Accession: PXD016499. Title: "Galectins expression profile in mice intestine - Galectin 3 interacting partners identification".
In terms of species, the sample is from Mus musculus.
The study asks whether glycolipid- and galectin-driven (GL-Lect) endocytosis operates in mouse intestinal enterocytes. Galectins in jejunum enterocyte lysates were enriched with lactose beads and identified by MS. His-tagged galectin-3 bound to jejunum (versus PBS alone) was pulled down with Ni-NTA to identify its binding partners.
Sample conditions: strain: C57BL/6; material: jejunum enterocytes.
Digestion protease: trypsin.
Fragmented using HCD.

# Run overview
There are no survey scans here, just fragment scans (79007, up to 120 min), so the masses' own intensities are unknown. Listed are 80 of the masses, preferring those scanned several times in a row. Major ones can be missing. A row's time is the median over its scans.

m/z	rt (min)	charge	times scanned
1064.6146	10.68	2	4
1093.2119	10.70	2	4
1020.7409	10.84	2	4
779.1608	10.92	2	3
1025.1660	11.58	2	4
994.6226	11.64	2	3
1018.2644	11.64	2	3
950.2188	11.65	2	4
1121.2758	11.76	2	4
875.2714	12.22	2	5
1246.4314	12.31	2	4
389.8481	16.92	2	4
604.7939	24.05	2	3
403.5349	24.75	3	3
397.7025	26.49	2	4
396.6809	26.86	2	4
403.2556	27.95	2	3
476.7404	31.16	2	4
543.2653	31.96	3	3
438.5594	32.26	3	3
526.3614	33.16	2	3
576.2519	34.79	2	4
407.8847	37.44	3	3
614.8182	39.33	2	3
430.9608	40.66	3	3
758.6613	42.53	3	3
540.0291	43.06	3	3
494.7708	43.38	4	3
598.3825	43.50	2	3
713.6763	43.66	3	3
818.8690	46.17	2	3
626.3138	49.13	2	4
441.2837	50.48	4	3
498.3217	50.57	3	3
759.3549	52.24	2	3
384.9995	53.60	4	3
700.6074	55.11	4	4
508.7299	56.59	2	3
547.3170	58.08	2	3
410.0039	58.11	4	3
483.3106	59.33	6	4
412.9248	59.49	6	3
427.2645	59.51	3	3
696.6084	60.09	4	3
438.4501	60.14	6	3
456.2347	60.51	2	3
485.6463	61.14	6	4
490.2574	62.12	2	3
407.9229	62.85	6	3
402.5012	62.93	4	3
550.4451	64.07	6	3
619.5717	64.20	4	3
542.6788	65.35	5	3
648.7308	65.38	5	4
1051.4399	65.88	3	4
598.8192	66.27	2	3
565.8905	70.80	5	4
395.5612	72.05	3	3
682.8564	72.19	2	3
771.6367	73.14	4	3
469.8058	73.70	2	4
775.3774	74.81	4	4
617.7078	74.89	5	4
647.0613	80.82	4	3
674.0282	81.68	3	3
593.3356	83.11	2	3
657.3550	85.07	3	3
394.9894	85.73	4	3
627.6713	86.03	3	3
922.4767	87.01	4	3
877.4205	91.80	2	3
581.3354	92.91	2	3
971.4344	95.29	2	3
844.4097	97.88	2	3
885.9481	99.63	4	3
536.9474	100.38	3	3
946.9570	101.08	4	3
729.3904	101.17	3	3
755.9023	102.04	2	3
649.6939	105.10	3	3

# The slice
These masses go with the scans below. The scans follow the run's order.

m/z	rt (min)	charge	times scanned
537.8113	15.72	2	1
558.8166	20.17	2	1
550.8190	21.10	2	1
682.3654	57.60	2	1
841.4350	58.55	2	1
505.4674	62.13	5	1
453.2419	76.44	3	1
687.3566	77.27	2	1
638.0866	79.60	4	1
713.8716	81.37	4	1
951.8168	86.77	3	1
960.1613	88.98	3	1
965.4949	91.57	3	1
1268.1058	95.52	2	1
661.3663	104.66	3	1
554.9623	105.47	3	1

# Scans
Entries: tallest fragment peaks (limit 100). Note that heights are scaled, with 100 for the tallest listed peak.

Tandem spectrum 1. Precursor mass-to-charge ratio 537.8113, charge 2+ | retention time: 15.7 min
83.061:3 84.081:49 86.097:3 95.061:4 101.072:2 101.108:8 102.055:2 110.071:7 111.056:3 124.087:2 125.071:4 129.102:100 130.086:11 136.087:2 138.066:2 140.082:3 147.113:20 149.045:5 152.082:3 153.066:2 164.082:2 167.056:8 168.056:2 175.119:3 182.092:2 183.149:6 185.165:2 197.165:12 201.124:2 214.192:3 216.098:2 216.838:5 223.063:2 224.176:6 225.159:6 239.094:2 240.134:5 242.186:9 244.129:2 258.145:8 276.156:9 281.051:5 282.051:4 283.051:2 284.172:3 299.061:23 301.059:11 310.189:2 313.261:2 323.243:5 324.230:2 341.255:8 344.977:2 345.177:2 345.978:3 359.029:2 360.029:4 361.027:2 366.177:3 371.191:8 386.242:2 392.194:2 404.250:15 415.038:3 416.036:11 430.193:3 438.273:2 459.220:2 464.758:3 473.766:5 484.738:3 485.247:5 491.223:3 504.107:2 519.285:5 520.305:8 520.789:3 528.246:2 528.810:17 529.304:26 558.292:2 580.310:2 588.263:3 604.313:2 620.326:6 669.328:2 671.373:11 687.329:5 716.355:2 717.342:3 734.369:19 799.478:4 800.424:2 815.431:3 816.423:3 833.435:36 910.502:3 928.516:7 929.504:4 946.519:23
Likeliest peptide: KLVNTDKEK
How sure: 99%
Fragment assignments: 84.081 [immonium K-NH3] | 86.097 [immonium L/I] | 101.108 [a(1)] | 102.055 [immonium E] | 129.102 [y(1)-H2O] | 130.086 [y(1)-NH3] | 147.113 [y(1)] | 214.192 [a(2)] | 216.098 [internal NT] | 224.176 [b(2)-H2O] | 225.159 [b(2)-NH3] | 242.186 [b(2)] | 244.129 [internal DK] | 258.145 [y(2)-H2O] | 276.156 [y(2)] | 313.261 [a(3)] | 323.243 [b(3)-H2O] | 324.230 [b(3)-NH3] | 341.255 [b(3)] | 345.177 [internal TDK] | 386.242 [y(3)-H2O] | 404.250 [y(3)] | 430.193 [internal VNTD] | 438.273 [b(4)-NH3] | 459.220 [internal NTDK] | 464.758 [b(8)^2] | 473.766 [y(8)^2] | 528.810 [precursor-H2O^2] | 529.304 [precursor-NH3^2] | 620.326 [y(5)] | 671.373 [b(6)] | 716.355 [y(6)-H2O] | 717.342 [y(6)-NH3] | 734.369 [y(6)] | 815.431 [y(7)-H2O] | 833.435 [y(7)] | 910.502 [b(8)-H2O] | 928.516 [b(8)] | 929.504 [y(8)-NH3] | 946.519 [y(8)]

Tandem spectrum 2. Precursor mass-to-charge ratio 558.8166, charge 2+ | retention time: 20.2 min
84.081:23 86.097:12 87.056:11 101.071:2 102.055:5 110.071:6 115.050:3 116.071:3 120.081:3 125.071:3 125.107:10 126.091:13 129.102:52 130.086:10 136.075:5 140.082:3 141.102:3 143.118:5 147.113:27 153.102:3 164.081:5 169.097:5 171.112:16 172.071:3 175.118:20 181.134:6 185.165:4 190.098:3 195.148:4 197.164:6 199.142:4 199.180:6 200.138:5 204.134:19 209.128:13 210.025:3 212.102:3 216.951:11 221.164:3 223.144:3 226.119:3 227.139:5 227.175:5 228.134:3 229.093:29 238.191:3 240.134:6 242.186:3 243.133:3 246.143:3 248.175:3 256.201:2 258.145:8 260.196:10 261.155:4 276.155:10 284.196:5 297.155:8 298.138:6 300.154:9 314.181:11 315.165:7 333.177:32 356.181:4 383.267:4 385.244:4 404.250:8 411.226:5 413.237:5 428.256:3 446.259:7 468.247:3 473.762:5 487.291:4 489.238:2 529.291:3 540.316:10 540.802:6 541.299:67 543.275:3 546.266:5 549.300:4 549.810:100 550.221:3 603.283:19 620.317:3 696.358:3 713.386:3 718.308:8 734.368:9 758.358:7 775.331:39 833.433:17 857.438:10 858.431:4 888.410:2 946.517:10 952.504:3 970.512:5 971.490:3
Against scan 1, this peptide measures about 42.01 Da heavier. Shared peaks include that scan's y(1), y(2), y(3), y(5), y(6), y(7), y(8) and y(8)^2. Moved by the same mass: that scan's b(2) to 284.196, b(3) to 383.267, b(6) to 713.386, b(8) to 970.512.
Likeliest peptide: [Acetyl]-KLVNTDKEK
How sure: 75%
Competing matches: K[Acetyl]LVNTDKEK, 15%
Localization is not certain.
Fragment assignments for the first candidate: 84.081 [immonium K-NH3] | 86.097 [immonium L/I] | 87.056 [immonium N] | 102.055 [immonium E] | 129.102 [y(1)-H2O] | 130.086 [y(1)-NH3] | 143.118 [a(1)] | 147.113 [y(1)] | 171.112 [b(1)] | 256.201 [a(2)] | 258.145 [y(2)-H2O] | 276.155 [y(2)] | 284.196 [b(2)] | 297.155 [internal VNT-H2O] | 315.165 [internal VNT] | 383.267 [b(3)] | 404.250 [y(3)] | 473.762 [y(8)^2] | 549.810 [precursor-H2O^2] | 620.317 [y(5)] | 696.358 [b(6)-NH3] | 713.386 [b(6)] | 734.368 [y(6)] | 833.433 [y(7)] | 946.517 [y(8)] | 952.504 [b(8)-H2O] | 970.512 [b(8)]

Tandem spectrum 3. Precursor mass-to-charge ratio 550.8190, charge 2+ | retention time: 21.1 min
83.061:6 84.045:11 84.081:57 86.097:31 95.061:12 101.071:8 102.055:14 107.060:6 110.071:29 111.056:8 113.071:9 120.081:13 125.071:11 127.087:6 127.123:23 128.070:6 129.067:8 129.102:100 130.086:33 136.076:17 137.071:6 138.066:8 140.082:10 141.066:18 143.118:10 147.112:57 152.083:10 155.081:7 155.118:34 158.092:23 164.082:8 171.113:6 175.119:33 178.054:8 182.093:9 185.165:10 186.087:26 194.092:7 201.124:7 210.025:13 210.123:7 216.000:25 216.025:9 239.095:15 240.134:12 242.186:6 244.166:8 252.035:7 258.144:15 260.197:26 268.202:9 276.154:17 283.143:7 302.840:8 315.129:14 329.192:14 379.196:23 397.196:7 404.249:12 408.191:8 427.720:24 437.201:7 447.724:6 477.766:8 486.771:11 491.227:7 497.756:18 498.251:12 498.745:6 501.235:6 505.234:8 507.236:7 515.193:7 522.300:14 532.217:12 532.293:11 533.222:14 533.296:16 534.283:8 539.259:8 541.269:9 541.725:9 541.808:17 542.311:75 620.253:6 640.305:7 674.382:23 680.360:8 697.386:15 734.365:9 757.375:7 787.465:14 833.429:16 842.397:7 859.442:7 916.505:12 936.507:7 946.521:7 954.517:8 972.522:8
Against scan 1, the neutral mass is about 26.02 Da heavier. Recurring here: scan 1's y(1), y(2), y(3), y(6), y(7) and y(8). Shifted by that mass, divided by the ion's charge: that scan's b(2) to 268.202, b(6) to 697.386, b(8) to 954.517, b(8)^2 to 477.766.
Likeliest peptide: [Delta:H(2)C(2)]-KLVNTDKEK
How sure: 70%
Fragment assignments: 84.045 [immonium E-H2O] | 84.081 [immonium K-NH3] | 86.097 [immonium L/I] | 102.055 [immonium E] | 127.123 [a(1)] | 129.102 [y(1)-H2O] | 130.086 [y(1)-NH3] | 147.112 [y(1)] | 155.118 [b(1)] | 258.144 [y(2)-H2O] | 268.202 [b(2)] | 276.154 [y(2)] | 404.249 [y(3)] | 477.766 [b(8)^2] | 541.808 [precursor-H2O^2] | 680.360 [b(6)-NH3] | 697.386 [b(6)] | 734.365 [y(6)] | 833.429 [y(7)] | 936.507 [b(8)-H2O] | 946.521 [y(8)] | 954.517 [b(8)]

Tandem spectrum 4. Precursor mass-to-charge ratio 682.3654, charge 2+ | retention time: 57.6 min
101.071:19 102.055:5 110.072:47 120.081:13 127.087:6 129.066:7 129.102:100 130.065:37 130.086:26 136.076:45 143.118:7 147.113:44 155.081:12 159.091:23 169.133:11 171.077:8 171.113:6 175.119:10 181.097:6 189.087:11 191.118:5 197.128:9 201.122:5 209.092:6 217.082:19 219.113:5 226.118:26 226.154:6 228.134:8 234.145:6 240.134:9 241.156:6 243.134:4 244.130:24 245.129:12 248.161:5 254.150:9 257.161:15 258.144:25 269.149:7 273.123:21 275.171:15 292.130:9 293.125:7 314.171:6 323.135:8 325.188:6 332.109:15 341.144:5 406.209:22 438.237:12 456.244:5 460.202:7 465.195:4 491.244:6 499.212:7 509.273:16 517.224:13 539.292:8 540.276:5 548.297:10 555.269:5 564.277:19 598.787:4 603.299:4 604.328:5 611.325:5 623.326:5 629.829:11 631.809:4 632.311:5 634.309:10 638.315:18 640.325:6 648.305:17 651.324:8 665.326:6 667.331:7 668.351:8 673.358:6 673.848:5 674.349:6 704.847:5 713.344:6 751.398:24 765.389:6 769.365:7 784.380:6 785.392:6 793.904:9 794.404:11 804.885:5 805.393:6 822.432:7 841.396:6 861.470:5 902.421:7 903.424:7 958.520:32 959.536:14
Likeliest peptide: [Delta:H(2)C(2)]-IEHPGLSIGDTAK
How sure: 85%
Fragment assignments: 102.055 [immonium E] | 110.072 [immonium H] | 129.102 [y(1)-H2O] | 130.086 [y(1)-NH3] | 147.113 [y(1)] | 201.122 [y(2)-NH3] | 241.156 [a(2)] | 269.149 [b(2)] | 406.209 [b(3)] | 491.244 [y(5)] | 539.292 [y(11)-H2O^2] | 548.297 [y(11)^2] | 604.328 [y(6)] | 673.358 [b(6)] | 673.848 [precursor-NH3^2] | 674.349 [precursor-NH3^2+i] | 861.470 [y(9)] | 958.520 [y(10)]

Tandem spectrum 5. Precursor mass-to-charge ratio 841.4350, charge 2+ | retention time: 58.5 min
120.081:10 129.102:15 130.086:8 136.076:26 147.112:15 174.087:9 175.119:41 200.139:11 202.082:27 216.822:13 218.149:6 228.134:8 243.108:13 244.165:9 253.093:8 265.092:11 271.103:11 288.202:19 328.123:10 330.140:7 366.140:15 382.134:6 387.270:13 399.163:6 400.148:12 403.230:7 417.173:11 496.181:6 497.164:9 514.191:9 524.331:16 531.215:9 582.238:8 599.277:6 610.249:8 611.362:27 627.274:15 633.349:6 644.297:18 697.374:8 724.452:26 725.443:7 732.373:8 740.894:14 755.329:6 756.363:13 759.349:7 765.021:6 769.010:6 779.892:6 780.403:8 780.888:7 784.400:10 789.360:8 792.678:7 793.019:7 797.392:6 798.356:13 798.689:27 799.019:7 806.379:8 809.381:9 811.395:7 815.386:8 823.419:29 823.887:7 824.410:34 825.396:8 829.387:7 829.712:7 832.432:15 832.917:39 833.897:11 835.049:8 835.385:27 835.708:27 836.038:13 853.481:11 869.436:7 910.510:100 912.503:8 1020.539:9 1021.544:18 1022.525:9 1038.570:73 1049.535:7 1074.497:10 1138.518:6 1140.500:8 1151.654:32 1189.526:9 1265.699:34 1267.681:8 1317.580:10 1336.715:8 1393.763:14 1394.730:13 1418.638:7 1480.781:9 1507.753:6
Likeliest peptide: NSSGANLQGELSHVIR
How sure: 99%
Fragment assignments: 174.087 [a(2)] | 175.119 [y(1)] | 200.139 [internal NL-CO] | 202.082 [b(2)] | 228.134 [internal NL] | 243.108 [internal GAN] | 271.103 [b(3)-H2O] | 288.202 [y(2)] | 328.123 [b(4)-H2O] | 330.140 [internal SGAN] | 387.270 [y(3)] | 399.163 [b(5)-H2O] | 400.148 [b(5)-NH3] | 417.173 [b(5)] | 514.191 [b(6)-NH3] | 524.331 [y(4)] | 531.215 [b(6)] | 611.362 [y(5)] | 627.274 [b(7)-NH3] | 633.349 [y(11)^2] | 644.297 [b(7)] | 697.374 [y(13)^2] | 724.452 [y(6)] | 732.373 [y(14)-NH3^2] | 740.894 [y(14)^2] | 755.329 [b(8)-NH3] | 784.400 [y(15)^2] | 829.387 [b(9)] | 832.432 [precursor-H2O^2] | 832.917 [precursor-NH3^2] | 853.481 [y(7)] | 910.510 [y(8)] | 1021.544 [y(9)-NH3] | 1038.570 [y(9)] | 1151.654 [y(10)] | 1265.699 [y(11)] | 1336.715 [y(12)] | 1393.763 [y(13)] | 1480.781 [y(14)] | 1507.753 [b(15)]

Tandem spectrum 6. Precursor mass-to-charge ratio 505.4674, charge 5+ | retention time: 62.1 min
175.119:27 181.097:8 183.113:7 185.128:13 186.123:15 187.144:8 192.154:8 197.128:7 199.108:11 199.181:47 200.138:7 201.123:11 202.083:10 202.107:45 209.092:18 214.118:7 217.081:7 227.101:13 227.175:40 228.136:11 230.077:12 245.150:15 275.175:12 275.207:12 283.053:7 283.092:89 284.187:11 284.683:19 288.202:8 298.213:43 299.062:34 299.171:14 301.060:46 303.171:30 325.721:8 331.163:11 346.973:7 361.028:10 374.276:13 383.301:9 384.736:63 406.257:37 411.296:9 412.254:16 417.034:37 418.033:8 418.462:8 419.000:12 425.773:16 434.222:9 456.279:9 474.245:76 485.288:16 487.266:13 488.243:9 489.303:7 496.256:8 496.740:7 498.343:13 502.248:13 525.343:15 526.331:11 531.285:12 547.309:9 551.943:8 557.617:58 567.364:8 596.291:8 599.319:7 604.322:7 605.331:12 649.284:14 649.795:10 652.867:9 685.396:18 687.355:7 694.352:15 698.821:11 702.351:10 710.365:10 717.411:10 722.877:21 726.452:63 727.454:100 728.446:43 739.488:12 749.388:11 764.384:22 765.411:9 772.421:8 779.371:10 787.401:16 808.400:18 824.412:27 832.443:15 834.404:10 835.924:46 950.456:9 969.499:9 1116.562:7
Likeliest peptide: IIAINVNDPEAEKFHDIDDVKK
How sure: 99%
Fragment assignments: 199.181 [a(2)] | 227.175 [b(2)] | 275.207 [y(2)] | 298.213 [b(3)] | 299.171 [internal AIN] | 374.276 [y(3)] | 383.301 [a(4)] | 411.296 [b(4)] | 412.254 [internal IAIN] | 489.303 [y(4)] | 525.343 [b(5)] | 557.617 [y(14)^3] | 687.355 [y(11)^2] | 717.411 [y(6)] | 722.877 [y(12)^2] | 787.401 [y(13)^2] | 832.443 [y(7)] | 835.924 [y(14)^2] | 950.456 [y(16)^2] | 969.499 [y(8)] | 1116.562 [y(9)]

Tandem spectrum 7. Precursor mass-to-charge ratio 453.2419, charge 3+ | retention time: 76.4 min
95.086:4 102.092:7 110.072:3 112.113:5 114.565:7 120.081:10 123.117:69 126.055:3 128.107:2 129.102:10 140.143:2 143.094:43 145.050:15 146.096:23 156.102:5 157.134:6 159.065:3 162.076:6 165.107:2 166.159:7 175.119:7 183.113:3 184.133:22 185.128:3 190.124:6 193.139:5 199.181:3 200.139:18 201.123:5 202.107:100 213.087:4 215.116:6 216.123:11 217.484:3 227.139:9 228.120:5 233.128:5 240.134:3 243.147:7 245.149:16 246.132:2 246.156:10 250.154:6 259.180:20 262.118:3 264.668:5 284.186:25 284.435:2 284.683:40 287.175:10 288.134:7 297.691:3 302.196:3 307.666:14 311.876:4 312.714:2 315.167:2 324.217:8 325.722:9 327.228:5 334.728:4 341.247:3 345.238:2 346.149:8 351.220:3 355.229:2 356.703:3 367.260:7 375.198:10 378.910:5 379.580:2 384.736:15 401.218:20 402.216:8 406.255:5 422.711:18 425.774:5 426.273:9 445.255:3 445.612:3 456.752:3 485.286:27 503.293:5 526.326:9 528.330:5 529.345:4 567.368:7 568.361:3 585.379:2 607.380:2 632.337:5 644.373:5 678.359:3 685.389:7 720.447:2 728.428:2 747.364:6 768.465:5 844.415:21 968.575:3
Likeliest peptide: [Delta:H(2)C(2)]-IFNIPDEKEAR
How sure: 85%
Fragment assignments: 112.113 [a(1)] | 120.081 [immonium F] | 175.119 [y(1)] | 243.147 [y(4)-H2O^2] | 246.156 [y(2)] | 259.180 [a(2)] | 287.175 [b(2)] | 307.666 [y(5)-H2O^2] | 375.198 [y(3)] | 401.218 [b(3)] | 422.711 [y(7)^2] | 485.286 [y(4)-H2O] | 503.293 [y(4)] | 632.337 [y(5)] | 747.364 [y(6)] | 844.415 [y(7)]

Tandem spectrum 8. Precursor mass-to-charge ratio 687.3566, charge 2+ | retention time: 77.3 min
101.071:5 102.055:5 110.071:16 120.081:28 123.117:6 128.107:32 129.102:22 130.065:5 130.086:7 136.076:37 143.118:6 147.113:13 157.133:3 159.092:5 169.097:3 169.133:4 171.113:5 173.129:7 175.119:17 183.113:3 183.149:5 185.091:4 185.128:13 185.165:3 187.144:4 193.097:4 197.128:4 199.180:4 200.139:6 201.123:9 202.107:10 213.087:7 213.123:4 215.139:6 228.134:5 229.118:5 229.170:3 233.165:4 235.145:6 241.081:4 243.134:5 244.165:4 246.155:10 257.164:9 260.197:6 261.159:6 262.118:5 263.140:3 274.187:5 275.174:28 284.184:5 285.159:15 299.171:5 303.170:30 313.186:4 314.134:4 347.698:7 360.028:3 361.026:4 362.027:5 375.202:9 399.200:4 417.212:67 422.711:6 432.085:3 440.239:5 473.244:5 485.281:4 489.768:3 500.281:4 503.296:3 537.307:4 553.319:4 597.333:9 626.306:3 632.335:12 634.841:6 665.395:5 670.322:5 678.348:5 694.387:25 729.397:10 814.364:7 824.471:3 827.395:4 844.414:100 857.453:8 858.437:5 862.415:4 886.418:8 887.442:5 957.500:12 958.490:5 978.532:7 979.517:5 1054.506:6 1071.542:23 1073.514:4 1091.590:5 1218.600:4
Relative to scan 7, the neutral mass is about 15.99 Da heavier. Recurring here: scan 7's y(1), y(2), y(3), y(4), y(5), y(7) and y(7)^2. Shifted by that mass: that scan's b(2) to 303.170, b(3) to 417.212.
Likeliest peptide: [Acetyl]-IFNIPDEKEAR
How sure: 85%
Fragment assignments: 102.055 [immonium E] | 120.081 [immonium F] | 128.107 [a(1)] | 175.119 [y(1)] | 185.091 [internal PD-CO] | 200.139 [internal NI-CO] | 213.087 [internal PD] | 228.134 [internal NI] | 246.155 [y(2)] | 262.118 [internal FN] | 275.174 [a(2)] | 285.159 [b(2)-H2O] | 303.170 [b(2)] | 375.202 [y(3)] | 399.200 [b(3)-H2O] | 417.212 [b(3)] | 422.711 [y(7)^2] | 485.281 [y(4)-H2O] | 503.296 [y(4)] | 632.335 [y(5)] | 678.348 [precursor-H2O^2] | 827.395 [y(7)-NH3] | 844.414 [y(7)] | 957.500 [y(8)] | 1054.506 [y(9)-NH3] | 1071.542 [y(9)] | 1218.600 [y(10)]

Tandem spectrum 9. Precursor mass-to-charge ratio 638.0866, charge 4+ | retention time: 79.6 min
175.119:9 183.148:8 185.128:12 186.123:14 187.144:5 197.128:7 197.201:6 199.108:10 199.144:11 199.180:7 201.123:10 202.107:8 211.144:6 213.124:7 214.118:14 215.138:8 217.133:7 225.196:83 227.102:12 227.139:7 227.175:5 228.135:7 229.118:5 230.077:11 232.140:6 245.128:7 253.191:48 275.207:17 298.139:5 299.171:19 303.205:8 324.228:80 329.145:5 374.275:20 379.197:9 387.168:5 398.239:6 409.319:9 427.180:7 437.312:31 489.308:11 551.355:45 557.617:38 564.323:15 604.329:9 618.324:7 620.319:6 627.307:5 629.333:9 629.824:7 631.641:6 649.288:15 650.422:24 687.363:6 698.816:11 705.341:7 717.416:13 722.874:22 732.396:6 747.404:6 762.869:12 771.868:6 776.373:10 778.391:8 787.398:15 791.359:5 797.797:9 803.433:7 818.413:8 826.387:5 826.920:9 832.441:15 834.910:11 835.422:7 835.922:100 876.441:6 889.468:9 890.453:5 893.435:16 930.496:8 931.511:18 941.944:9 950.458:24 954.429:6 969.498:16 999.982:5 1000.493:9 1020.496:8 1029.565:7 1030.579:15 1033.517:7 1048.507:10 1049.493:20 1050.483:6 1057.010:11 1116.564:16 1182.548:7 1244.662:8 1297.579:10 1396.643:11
Relative to scan 6, this peptide measures about 26.02 Da heavier. Shared peaks include that scan's y(8), y(9), y(11)^2, y(12)^2, y(13)^2, y(14)^2, y(14)^3 and y(16)^2. Moved by the same mass: that scan's b(2) to 253.191, b(3) to 324.228, b(4) to 437.312, b(5) to 551.355.
Likeliest peptide: [Delta:H(2)C(2)]-IIAINVNDPEAEKFHDIDDVKK
How sure: 90%
Fragment assignments: 185.128 [internal IA] | 186.123 [internal NV-CO] | 199.108 [internal PE-CO] | 201.123 [internal DI-CO] | 214.118 [internal NV] | 225.196 [a(2)] | 227.102 [internal PE] | 228.135 [internal IN] | 229.118 [internal DI] | 230.077 [internal ND] | 253.191 [b(2)] | 275.207 [y(2)] | 298.139 [internal PEA] | 299.171 [internal AIN] | 324.228 [b(3)] | 329.145 [internal VND] | 374.275 [y(3)] | 398.239 [internal AINV] | 409.319 [a(4)] | 427.180 [internal PEAE] | 437.312 [b(4)] | 489.308 [y(4)] | 551.355 [b(5)] | 557.617 [y(14)^3] | 604.329 [y(5)] | 650.422 [b(6)] | 687.363 [y(11)^2] | 717.416 [y(6)] | 722.874 [y(12)^2] | 778.391 [y(13)-H2O^2] | 787.398 [y(13)^2] | 826.920 [y(14)-H2O^2] | 832.441 [y(7)] | 835.922 [y(14)^2] | 893.435 [y(15)^2] | 941.944 [y(16)-NH3^2] | 950.458 [y(16)^2] | 969.498 [y(8)] | 999.982 [y(17)^2] | 1048.507 [y(18)-NH3^2] | 1057.010 [y(18)^2] | 1116.564 [y(9)] | 1244.662 [y(10)]

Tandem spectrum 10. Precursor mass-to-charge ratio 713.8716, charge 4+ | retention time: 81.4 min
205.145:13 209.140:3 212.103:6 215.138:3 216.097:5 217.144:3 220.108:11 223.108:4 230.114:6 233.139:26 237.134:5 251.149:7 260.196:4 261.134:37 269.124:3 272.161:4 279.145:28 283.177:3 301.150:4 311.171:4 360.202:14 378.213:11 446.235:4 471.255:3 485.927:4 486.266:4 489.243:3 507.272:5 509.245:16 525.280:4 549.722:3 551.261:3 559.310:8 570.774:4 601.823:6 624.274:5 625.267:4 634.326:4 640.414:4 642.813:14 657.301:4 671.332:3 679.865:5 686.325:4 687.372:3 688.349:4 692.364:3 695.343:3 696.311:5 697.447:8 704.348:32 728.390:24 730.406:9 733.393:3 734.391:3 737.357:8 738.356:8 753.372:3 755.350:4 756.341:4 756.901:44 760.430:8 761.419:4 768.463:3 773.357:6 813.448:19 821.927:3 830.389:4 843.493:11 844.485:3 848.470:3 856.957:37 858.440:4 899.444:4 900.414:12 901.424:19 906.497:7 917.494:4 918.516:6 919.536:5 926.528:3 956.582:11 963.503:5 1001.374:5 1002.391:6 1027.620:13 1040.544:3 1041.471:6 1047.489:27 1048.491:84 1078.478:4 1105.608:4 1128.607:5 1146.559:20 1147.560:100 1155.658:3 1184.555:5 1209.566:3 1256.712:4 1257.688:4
Likeliest peptide: IGQNC[Carbamidomethyl]SIGPNVSLGPGVVVEDGVC[Carbamidomethyl]IRR
How sure: 90%
Fragment assignments: 212.103 [internal GPG] | 269.124 [internal GPN] | 301.150 [internal NVS] | 311.171 [internal PNV] | 485.927 [y(13)^3] | 486.266 [y(13)^3+i] | 601.823 [y(10)^2] | 679.865 [y(12)^2] | 728.390 [y(13)^2] | 755.350 [b(7)-H2O] | 756.341 [b(7)-NH3] | 756.901 [y(14)^2] | 760.430 [y(6)] | 773.357 [b(7)] | 813.448 [y(15)^2] | 830.389 [b(8)] | 856.957 [y(16)^2] | 858.440 [y(7)-NH3] | 906.497 [y(17)^2] | 963.503 [y(18)^2] | 1040.544 [y(20)^2] | 1041.471 [b(10)] | 1209.566 [b(12)-H2O]
Looks chimeric with: AVTQALLNNLEIK, 2+, precursor 713.92. Ions: 260.196 [y(2)] | 272.161 [b(3)] | 471.255 [b(5)] | 730.406 [y(6)] | 843.493 [y(7)] | 956.582 [y(8)] | 1027.620 [y(9)] | 1256.712 [y(11)]

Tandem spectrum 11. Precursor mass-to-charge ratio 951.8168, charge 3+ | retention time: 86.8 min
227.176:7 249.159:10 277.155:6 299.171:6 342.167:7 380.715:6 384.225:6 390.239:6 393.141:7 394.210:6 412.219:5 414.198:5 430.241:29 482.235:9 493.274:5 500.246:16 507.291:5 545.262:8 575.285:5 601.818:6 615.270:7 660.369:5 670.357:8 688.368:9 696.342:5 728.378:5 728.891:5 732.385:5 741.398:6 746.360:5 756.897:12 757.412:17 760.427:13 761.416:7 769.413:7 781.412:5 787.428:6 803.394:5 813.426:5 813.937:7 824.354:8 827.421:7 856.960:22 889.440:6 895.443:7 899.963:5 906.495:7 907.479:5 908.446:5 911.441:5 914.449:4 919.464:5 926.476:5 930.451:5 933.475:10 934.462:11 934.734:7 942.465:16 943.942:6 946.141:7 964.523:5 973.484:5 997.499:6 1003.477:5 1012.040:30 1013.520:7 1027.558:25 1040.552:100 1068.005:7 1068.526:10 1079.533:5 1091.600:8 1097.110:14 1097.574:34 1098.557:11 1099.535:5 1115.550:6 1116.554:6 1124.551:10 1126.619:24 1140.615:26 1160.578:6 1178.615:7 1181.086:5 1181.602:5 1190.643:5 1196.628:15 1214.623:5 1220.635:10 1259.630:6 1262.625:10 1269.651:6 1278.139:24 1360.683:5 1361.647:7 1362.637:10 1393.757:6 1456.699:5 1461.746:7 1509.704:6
Compared with scan 10, the neutral mass is about 0.97 Da heavier. Shared peaks include scan 10's y(6), y(10)^2, y(14)^2, y(16)^2, y(17)^2 and y(20)^2.
Likeliest peptide: IGQN[Deamidated]C[Carbamidomethyl]SIGPNVSLGPGVVVEDGVC[Carbamidomethyl]IRR
How sure: 90%
Fragment assignments: 299.171 [b(3)] | 380.715 [y(6)^2] | 414.198 [b(4)] | 601.818 [y(10)^2] | 756.897 [y(14)^2] | 760.427 [y(6)] | 856.960 [y(16)^2] | 906.495 [y(17)^2] | 946.141 [precursor-NH3^3] | 1012.040 [y(19)^2] | 1040.552 [y(20)^2] | 1140.615 [y(22)^2] | 1220.635 [y(23)^2] | 1278.139 [y(24)^2]

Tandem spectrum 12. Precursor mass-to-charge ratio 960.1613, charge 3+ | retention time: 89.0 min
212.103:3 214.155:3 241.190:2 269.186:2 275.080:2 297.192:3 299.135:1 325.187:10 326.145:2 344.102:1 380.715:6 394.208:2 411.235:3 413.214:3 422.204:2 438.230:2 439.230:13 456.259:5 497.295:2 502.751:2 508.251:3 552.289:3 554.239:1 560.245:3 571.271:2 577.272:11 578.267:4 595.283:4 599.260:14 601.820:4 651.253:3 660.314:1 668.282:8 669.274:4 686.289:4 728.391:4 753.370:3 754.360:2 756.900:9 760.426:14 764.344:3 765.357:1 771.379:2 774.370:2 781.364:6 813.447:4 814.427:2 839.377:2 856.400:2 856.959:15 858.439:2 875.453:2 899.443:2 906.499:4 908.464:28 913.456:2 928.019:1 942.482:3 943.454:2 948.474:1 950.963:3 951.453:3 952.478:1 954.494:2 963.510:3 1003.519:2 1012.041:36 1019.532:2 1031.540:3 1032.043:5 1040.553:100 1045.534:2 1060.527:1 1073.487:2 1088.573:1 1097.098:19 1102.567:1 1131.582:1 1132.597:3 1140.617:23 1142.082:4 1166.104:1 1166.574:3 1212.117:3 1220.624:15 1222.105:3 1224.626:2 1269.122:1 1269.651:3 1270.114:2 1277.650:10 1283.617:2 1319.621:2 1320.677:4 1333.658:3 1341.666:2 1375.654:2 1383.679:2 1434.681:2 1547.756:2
Relative to scan 10, the neutral mass is about 26.00 Da heavier. Recurring here: that scan's y(10)^2, y(13)^2, y(14)^2, y(15)^2, y(16)^2, y(17)^2, y(18)^2 and y(20)^2. Shifted by that mass: scan 10's b(8) to 856.400.
Likeliest peptide: [Delta:H(2)C(2)]-IGQNC[Carbamidomethyl]SIGPNVSLGPGVVVEDGVC[Carbamidomethyl]IRR
How sure: 90%
Fragment assignments: 212.103 [internal PN] | 275.080 [internal NC[Carbamidomethyl]] | 297.192 [a(3)] | 325.187 [b(3)] | 380.715 [y(6)^2] | 411.235 [a(4)] | 422.204 [b(4)-NH3] | 438.230 [y(7)^2] | 439.230 [b(4)] | 502.751 [y(8)^2] | 552.289 [y(9)^2] | 599.260 [b(5)] | 601.820 [y(10)^2] | 668.282 [b(6)-H2O] | 669.274 [b(6)-NH3] | 686.289 [b(6)] | 728.391 [y(13)^2] | 756.900 [y(14)^2] | 760.426 [y(6)] | 781.364 [b(7)-H2O] | 813.447 [y(15)^2] | 839.377 [b(8)-NH3] | 856.400 [b(8)] | 856.959 [y(16)^2] | 875.453 [y(7)] | 906.499 [y(17)^2] | 954.494 [precursor-NH3^3] | 963.510 [y(18)^2] | 1003.519 [y(19)-NH3^2] | 1012.041 [y(19)^2] | 1031.540 [y(20)-H2O^2] | 1032.043 [y(20)-NH3^2] | 1040.553 [y(20)^2] | 1088.573 [y(21)-NH3^2] | 1097.098 [y(21)^2] | 1140.617 [y(22)^2] | 1166.574 [b(11)] | 1212.117 [y(23)-NH3^2] | 1220.624 [y(23)^2] | 1269.122 [y(24)-NH3^2] | 1277.650 [y(24)^2] | 1341.666 [y(25)^2]

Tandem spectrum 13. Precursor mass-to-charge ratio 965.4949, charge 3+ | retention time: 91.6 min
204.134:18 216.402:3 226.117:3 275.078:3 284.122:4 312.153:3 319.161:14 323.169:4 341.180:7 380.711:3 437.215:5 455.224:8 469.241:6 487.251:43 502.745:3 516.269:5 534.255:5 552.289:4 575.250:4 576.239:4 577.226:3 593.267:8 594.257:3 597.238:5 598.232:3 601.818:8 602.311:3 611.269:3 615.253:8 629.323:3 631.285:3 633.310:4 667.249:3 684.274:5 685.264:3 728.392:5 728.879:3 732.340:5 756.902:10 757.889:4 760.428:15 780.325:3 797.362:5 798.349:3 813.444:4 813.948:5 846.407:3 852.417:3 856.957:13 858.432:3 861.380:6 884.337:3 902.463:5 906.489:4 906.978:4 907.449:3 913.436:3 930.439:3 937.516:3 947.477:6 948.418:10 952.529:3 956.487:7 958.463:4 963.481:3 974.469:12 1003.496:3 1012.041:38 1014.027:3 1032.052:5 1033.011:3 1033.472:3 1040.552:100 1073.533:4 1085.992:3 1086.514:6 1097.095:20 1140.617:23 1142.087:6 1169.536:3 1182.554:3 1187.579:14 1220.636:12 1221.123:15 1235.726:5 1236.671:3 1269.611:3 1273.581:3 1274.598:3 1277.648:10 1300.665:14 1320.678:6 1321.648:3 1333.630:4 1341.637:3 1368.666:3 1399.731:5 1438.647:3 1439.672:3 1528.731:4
Compared with scan 10, this peptide measures about 42.01 Da heavier. Shared peaks include scan 10's y(6), y(10)^2, y(13)^2, y(14)^2, y(15)^2, y(16)^2, y(17)^2 and y(20)^2.
Likeliest peptide: [Acetyl]-IGQNC[Carbamidomethyl]SIGPNVSLGPGVVVEDGVC[Carbamidomethyl]IRR
How sure: 80%
Fragment assignments: 275.078 [internal NC[Carbamidomethyl]] | 323.169 [b(3)-H2O] | 341.180 [b(3)] | 380.711 [y(6)^2] | 437.215 [b(4)-H2O] | 455.224 [b(4)] | 502.745 [y(8)^2] | 552.289 [y(9)^2] | 597.238 [b(5)-H2O] | 598.232 [b(5)-NH3] | 601.818 [y(10)^2] | 615.253 [b(5)] | 684.274 [b(6)-H2O] | 685.264 [b(6)-NH3] | 728.392 [y(13)^2] | 756.902 [y(14)^2] | 760.428 [y(6)] | 797.362 [b(7)-H2O] | 798.349 [b(7)-NH3] | 813.444 [y(15)^2] | 813.948 [y(15)^2+i] | 856.957 [y(16)^2] | 858.432 [y(7)-NH3] | 906.489 [y(17)^2] | 1012.041 [y(19)^2] | 1032.052 [y(20)-NH3^2] | 1040.552 [y(20)^2] | 1097.095 [y(21)^2] | 1140.617 [y(22)^2] | 1182.554 [b(11)] | 1220.636 [y(23)^2] | 1269.611 [b(12)] | 1277.648 [y(24)^2] | 1439.672 [b(14)]

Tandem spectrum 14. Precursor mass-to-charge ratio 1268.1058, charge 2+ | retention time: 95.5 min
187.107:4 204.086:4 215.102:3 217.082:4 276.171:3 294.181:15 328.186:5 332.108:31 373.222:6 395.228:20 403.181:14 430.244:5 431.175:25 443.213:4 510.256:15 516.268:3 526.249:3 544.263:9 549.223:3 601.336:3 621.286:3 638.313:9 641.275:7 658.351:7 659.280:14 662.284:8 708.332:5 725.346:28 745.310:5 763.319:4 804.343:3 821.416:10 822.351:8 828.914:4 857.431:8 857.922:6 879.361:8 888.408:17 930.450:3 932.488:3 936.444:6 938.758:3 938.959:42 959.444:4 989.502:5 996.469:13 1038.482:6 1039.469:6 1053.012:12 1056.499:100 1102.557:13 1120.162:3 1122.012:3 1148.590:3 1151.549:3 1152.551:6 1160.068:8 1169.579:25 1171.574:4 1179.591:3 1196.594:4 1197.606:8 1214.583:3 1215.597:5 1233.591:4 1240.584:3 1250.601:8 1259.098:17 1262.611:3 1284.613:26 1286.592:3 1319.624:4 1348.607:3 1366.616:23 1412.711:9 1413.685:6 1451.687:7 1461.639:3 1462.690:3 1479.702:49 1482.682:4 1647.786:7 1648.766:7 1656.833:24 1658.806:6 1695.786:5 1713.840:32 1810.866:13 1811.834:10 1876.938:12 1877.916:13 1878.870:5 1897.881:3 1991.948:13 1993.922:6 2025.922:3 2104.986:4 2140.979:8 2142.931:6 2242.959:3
Likeliest peptide: SEDVLDYGPFKDIPAYSQDTFK
How sure: 99%
Fragment assignments: 187.107 [internal DV-CO] | 215.102 [internal DV] | 217.082 [b(2)] | 276.171 [y(2)-H2O] | 294.181 [y(2)] | 328.186 [internal DVL] | 332.108 [b(3)] | 373.222 [internal PFK] | 395.228 [y(3)] | 403.181 [a(4)] | 430.244 [internal GPFK] | 431.175 [b(4)] | 443.213 [internal DVLD] | 510.256 [y(4)] | 516.268 [a(5)] | 526.249 [b(5)-H2O] | 544.263 [b(5)] | 601.336 [internal PFKDI] | 621.286 [y(5)-NH3] | 638.313 [y(5)] | 641.275 [b(6)-H2O] | 659.280 [b(6)] | 708.332 [y(6)-NH3] | 725.346 [y(6)] | 804.343 [b(7)-H2O] | 822.351 [b(7)] | 828.914 [y(14)^2] | 857.431 [y(15)^2] | 879.361 [b(8)] | 888.408 [y(7)] | 930.450 [y(16)-NH3^2] | 938.959 [y(16)^2] | 959.444 [y(8)] | 996.469 [y(17)^2] | 1038.482 [y(9)-H2O] | 1039.469 [y(9)-NH3] | 1053.012 [y(18)^2] | 1056.499 [y(9)] | 1102.557 [y(19)^2] | 1151.549 [y(20)-NH3^2] | 1152.551 [y(10)-NH3] | 1160.068 [y(20)^2] | 1169.579 [y(10)] | 1215.597 [y(21)-H2O^2] | 1233.591 [b(11)-H2O] | 1259.098 [precursor-H2O^2] | 1284.613 [y(11)] | 1348.607 [b(12)-H2O] | 1366.616 [b(12)] | 1412.711 [y(12)] | 1462.690 [b(13)-NH3] | 1479.702 [b(13)] | 1647.786 [b(15)] | 1656.833 [y(14)] | 1713.840 [y(15)] | 1810.866 [b(16)] | 1876.938 [y(16)] | 1897.881 [b(17)] | 1991.948 [y(17)] | 2025.922 [b(18)] | 2104.986 [y(18)] | 2140.979 [b(19)]

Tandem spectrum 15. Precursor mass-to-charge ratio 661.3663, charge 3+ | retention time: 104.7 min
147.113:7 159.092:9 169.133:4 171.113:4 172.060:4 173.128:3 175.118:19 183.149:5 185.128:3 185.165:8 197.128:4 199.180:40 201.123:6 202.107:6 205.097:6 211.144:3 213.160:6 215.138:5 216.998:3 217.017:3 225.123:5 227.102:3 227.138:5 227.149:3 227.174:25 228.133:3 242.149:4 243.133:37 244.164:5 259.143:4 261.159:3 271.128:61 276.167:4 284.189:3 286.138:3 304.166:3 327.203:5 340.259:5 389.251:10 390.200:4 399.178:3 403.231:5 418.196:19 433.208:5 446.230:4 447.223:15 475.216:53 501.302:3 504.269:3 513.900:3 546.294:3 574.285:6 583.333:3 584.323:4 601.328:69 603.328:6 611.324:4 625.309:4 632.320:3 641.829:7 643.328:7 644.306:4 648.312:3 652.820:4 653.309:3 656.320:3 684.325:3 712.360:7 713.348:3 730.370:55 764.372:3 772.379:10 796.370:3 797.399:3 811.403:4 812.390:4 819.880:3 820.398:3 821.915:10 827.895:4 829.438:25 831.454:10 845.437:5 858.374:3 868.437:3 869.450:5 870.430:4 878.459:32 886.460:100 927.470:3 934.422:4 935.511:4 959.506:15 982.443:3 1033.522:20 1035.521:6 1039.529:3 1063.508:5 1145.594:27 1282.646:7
Likeliest peptide: LILVNFHWQVSEILDR
How sure: 99%
Fragment assignments: 159.092 [immonium W] | 175.118 [y(1)] | 199.180 [a(2)] | 227.174 [b(2)] | 327.203 [internal LVN] | 340.259 [b(3)] | 399.178 [internal NFH] | 403.231 [y(3)] | 641.829 [y(10)^2] | 772.379 [y(12)^2] | 821.915 [y(13)^2] | 831.454 [y(7)] | 869.450 [y(14)-H2O^2] | 878.459 [y(14)^2] | 959.506 [y(8)] | 1145.594 [y(9)] | 1282.646 [y(10)]

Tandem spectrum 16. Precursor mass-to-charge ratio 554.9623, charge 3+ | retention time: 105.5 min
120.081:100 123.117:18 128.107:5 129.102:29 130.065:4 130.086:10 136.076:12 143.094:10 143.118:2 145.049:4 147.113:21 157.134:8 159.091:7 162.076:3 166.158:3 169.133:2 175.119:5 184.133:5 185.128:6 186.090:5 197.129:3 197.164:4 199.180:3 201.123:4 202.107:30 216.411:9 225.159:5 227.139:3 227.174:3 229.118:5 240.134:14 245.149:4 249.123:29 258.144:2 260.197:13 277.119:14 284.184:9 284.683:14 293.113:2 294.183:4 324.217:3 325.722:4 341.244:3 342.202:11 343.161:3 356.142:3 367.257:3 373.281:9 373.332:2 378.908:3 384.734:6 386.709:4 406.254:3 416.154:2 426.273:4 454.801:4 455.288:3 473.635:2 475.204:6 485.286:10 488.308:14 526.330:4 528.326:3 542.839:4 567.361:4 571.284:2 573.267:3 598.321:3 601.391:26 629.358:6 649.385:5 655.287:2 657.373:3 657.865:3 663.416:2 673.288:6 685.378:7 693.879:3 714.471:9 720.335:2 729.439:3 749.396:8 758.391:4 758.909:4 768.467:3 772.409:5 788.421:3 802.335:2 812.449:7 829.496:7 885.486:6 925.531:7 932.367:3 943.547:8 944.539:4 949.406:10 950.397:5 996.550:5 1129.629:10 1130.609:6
Likeliest peptide: FEEKWNDILDLLK
How sure: 99%
Fragment assignments: 120.081 [immonium F] | 129.102 [y(1)-H2O] | 130.086 [y(1)-NH3] | 147.113 [y(1)] | 159.091 [immonium W] | 199.180 [internal IL-CO] | 201.123 [internal DI-CO] | 227.174 [internal IL] | 229.118 [internal DI] | 240.134 [internal EK-H2O] | 249.123 [a(2)] | 258.144 [internal EK] | 260.197 [y(2)] | 277.119 [b(2)] | 342.202 [internal DIL] | 343.161 [internal NDI] | 373.281 [y(3)] | 406.254 [y(7)-H2O^2] | 416.154 [internal WND] | 455.288 [internal ILDL] | 475.204 [b(7)^2] | 488.308 [y(4)] | 573.267 [internal EEKW] | 601.391 [y(5)] | 629.358 [y(10)^2] | 685.378 [y(11)-NH3^2] | 693.879 [y(11)^2] | 714.471 [y(6)] | 720.335 [b(5)] | 749.396 [y(12)-H2O^2] | 829.496 [y(7)] | 925.531 [y(8)-H2O] | 943.547 [y(8)] | 949.406 [b(7)] | 1129.629 [y(9)]

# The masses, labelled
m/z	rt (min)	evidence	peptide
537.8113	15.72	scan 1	KLVNTDKEK
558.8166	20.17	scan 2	[Acetyl]-KLVNTDKEK (site uncertain)
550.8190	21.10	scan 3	[Delta:H(2)C(2)]-KLVNTDKEK (uncertain)
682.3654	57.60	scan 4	[Delta:H(2)C(2)]-IEHPGLSIGDTAK
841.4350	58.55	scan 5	NSSGANLQGELSHVIR
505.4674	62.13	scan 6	IIAINVNDPEAEKFHDIDDVKK
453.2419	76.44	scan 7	[Delta:H(2)C(2)]-IFNIPDEKEAR
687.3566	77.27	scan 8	[Acetyl]-IFNIPDEKEAR
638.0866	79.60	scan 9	[Delta:H(2)C(2)]-IIAINVNDPEAEKFHDIDDVKK
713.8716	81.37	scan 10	IGQNC[Carbamidomethyl]SIGPNVSLGPGVVVEDGVC[Carbamidomethyl]IRR
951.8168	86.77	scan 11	IGQN[Deamidated]C[Carbamidomethyl]SIGPNVSLGPGVVVEDGVC[Carbamidomethyl]IRR
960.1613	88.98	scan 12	[Delta:H(2)C(2)]-IGQNC[Carbamidomethyl]SIGPNVSLGPGVVVEDGVC[Carbamidomethyl]IRR
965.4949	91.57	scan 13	[Acetyl]-IGQNC[Carbamidomethyl]SIGPNVSLGPGVVVEDGVC[Carbamidomethyl]IRR (uncertain)
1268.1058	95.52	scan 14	SEDVLDYGPFKDIPAYSQDTFK
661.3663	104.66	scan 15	LILVNFHWQVSEILDR
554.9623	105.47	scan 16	FEEKWNDILDLLK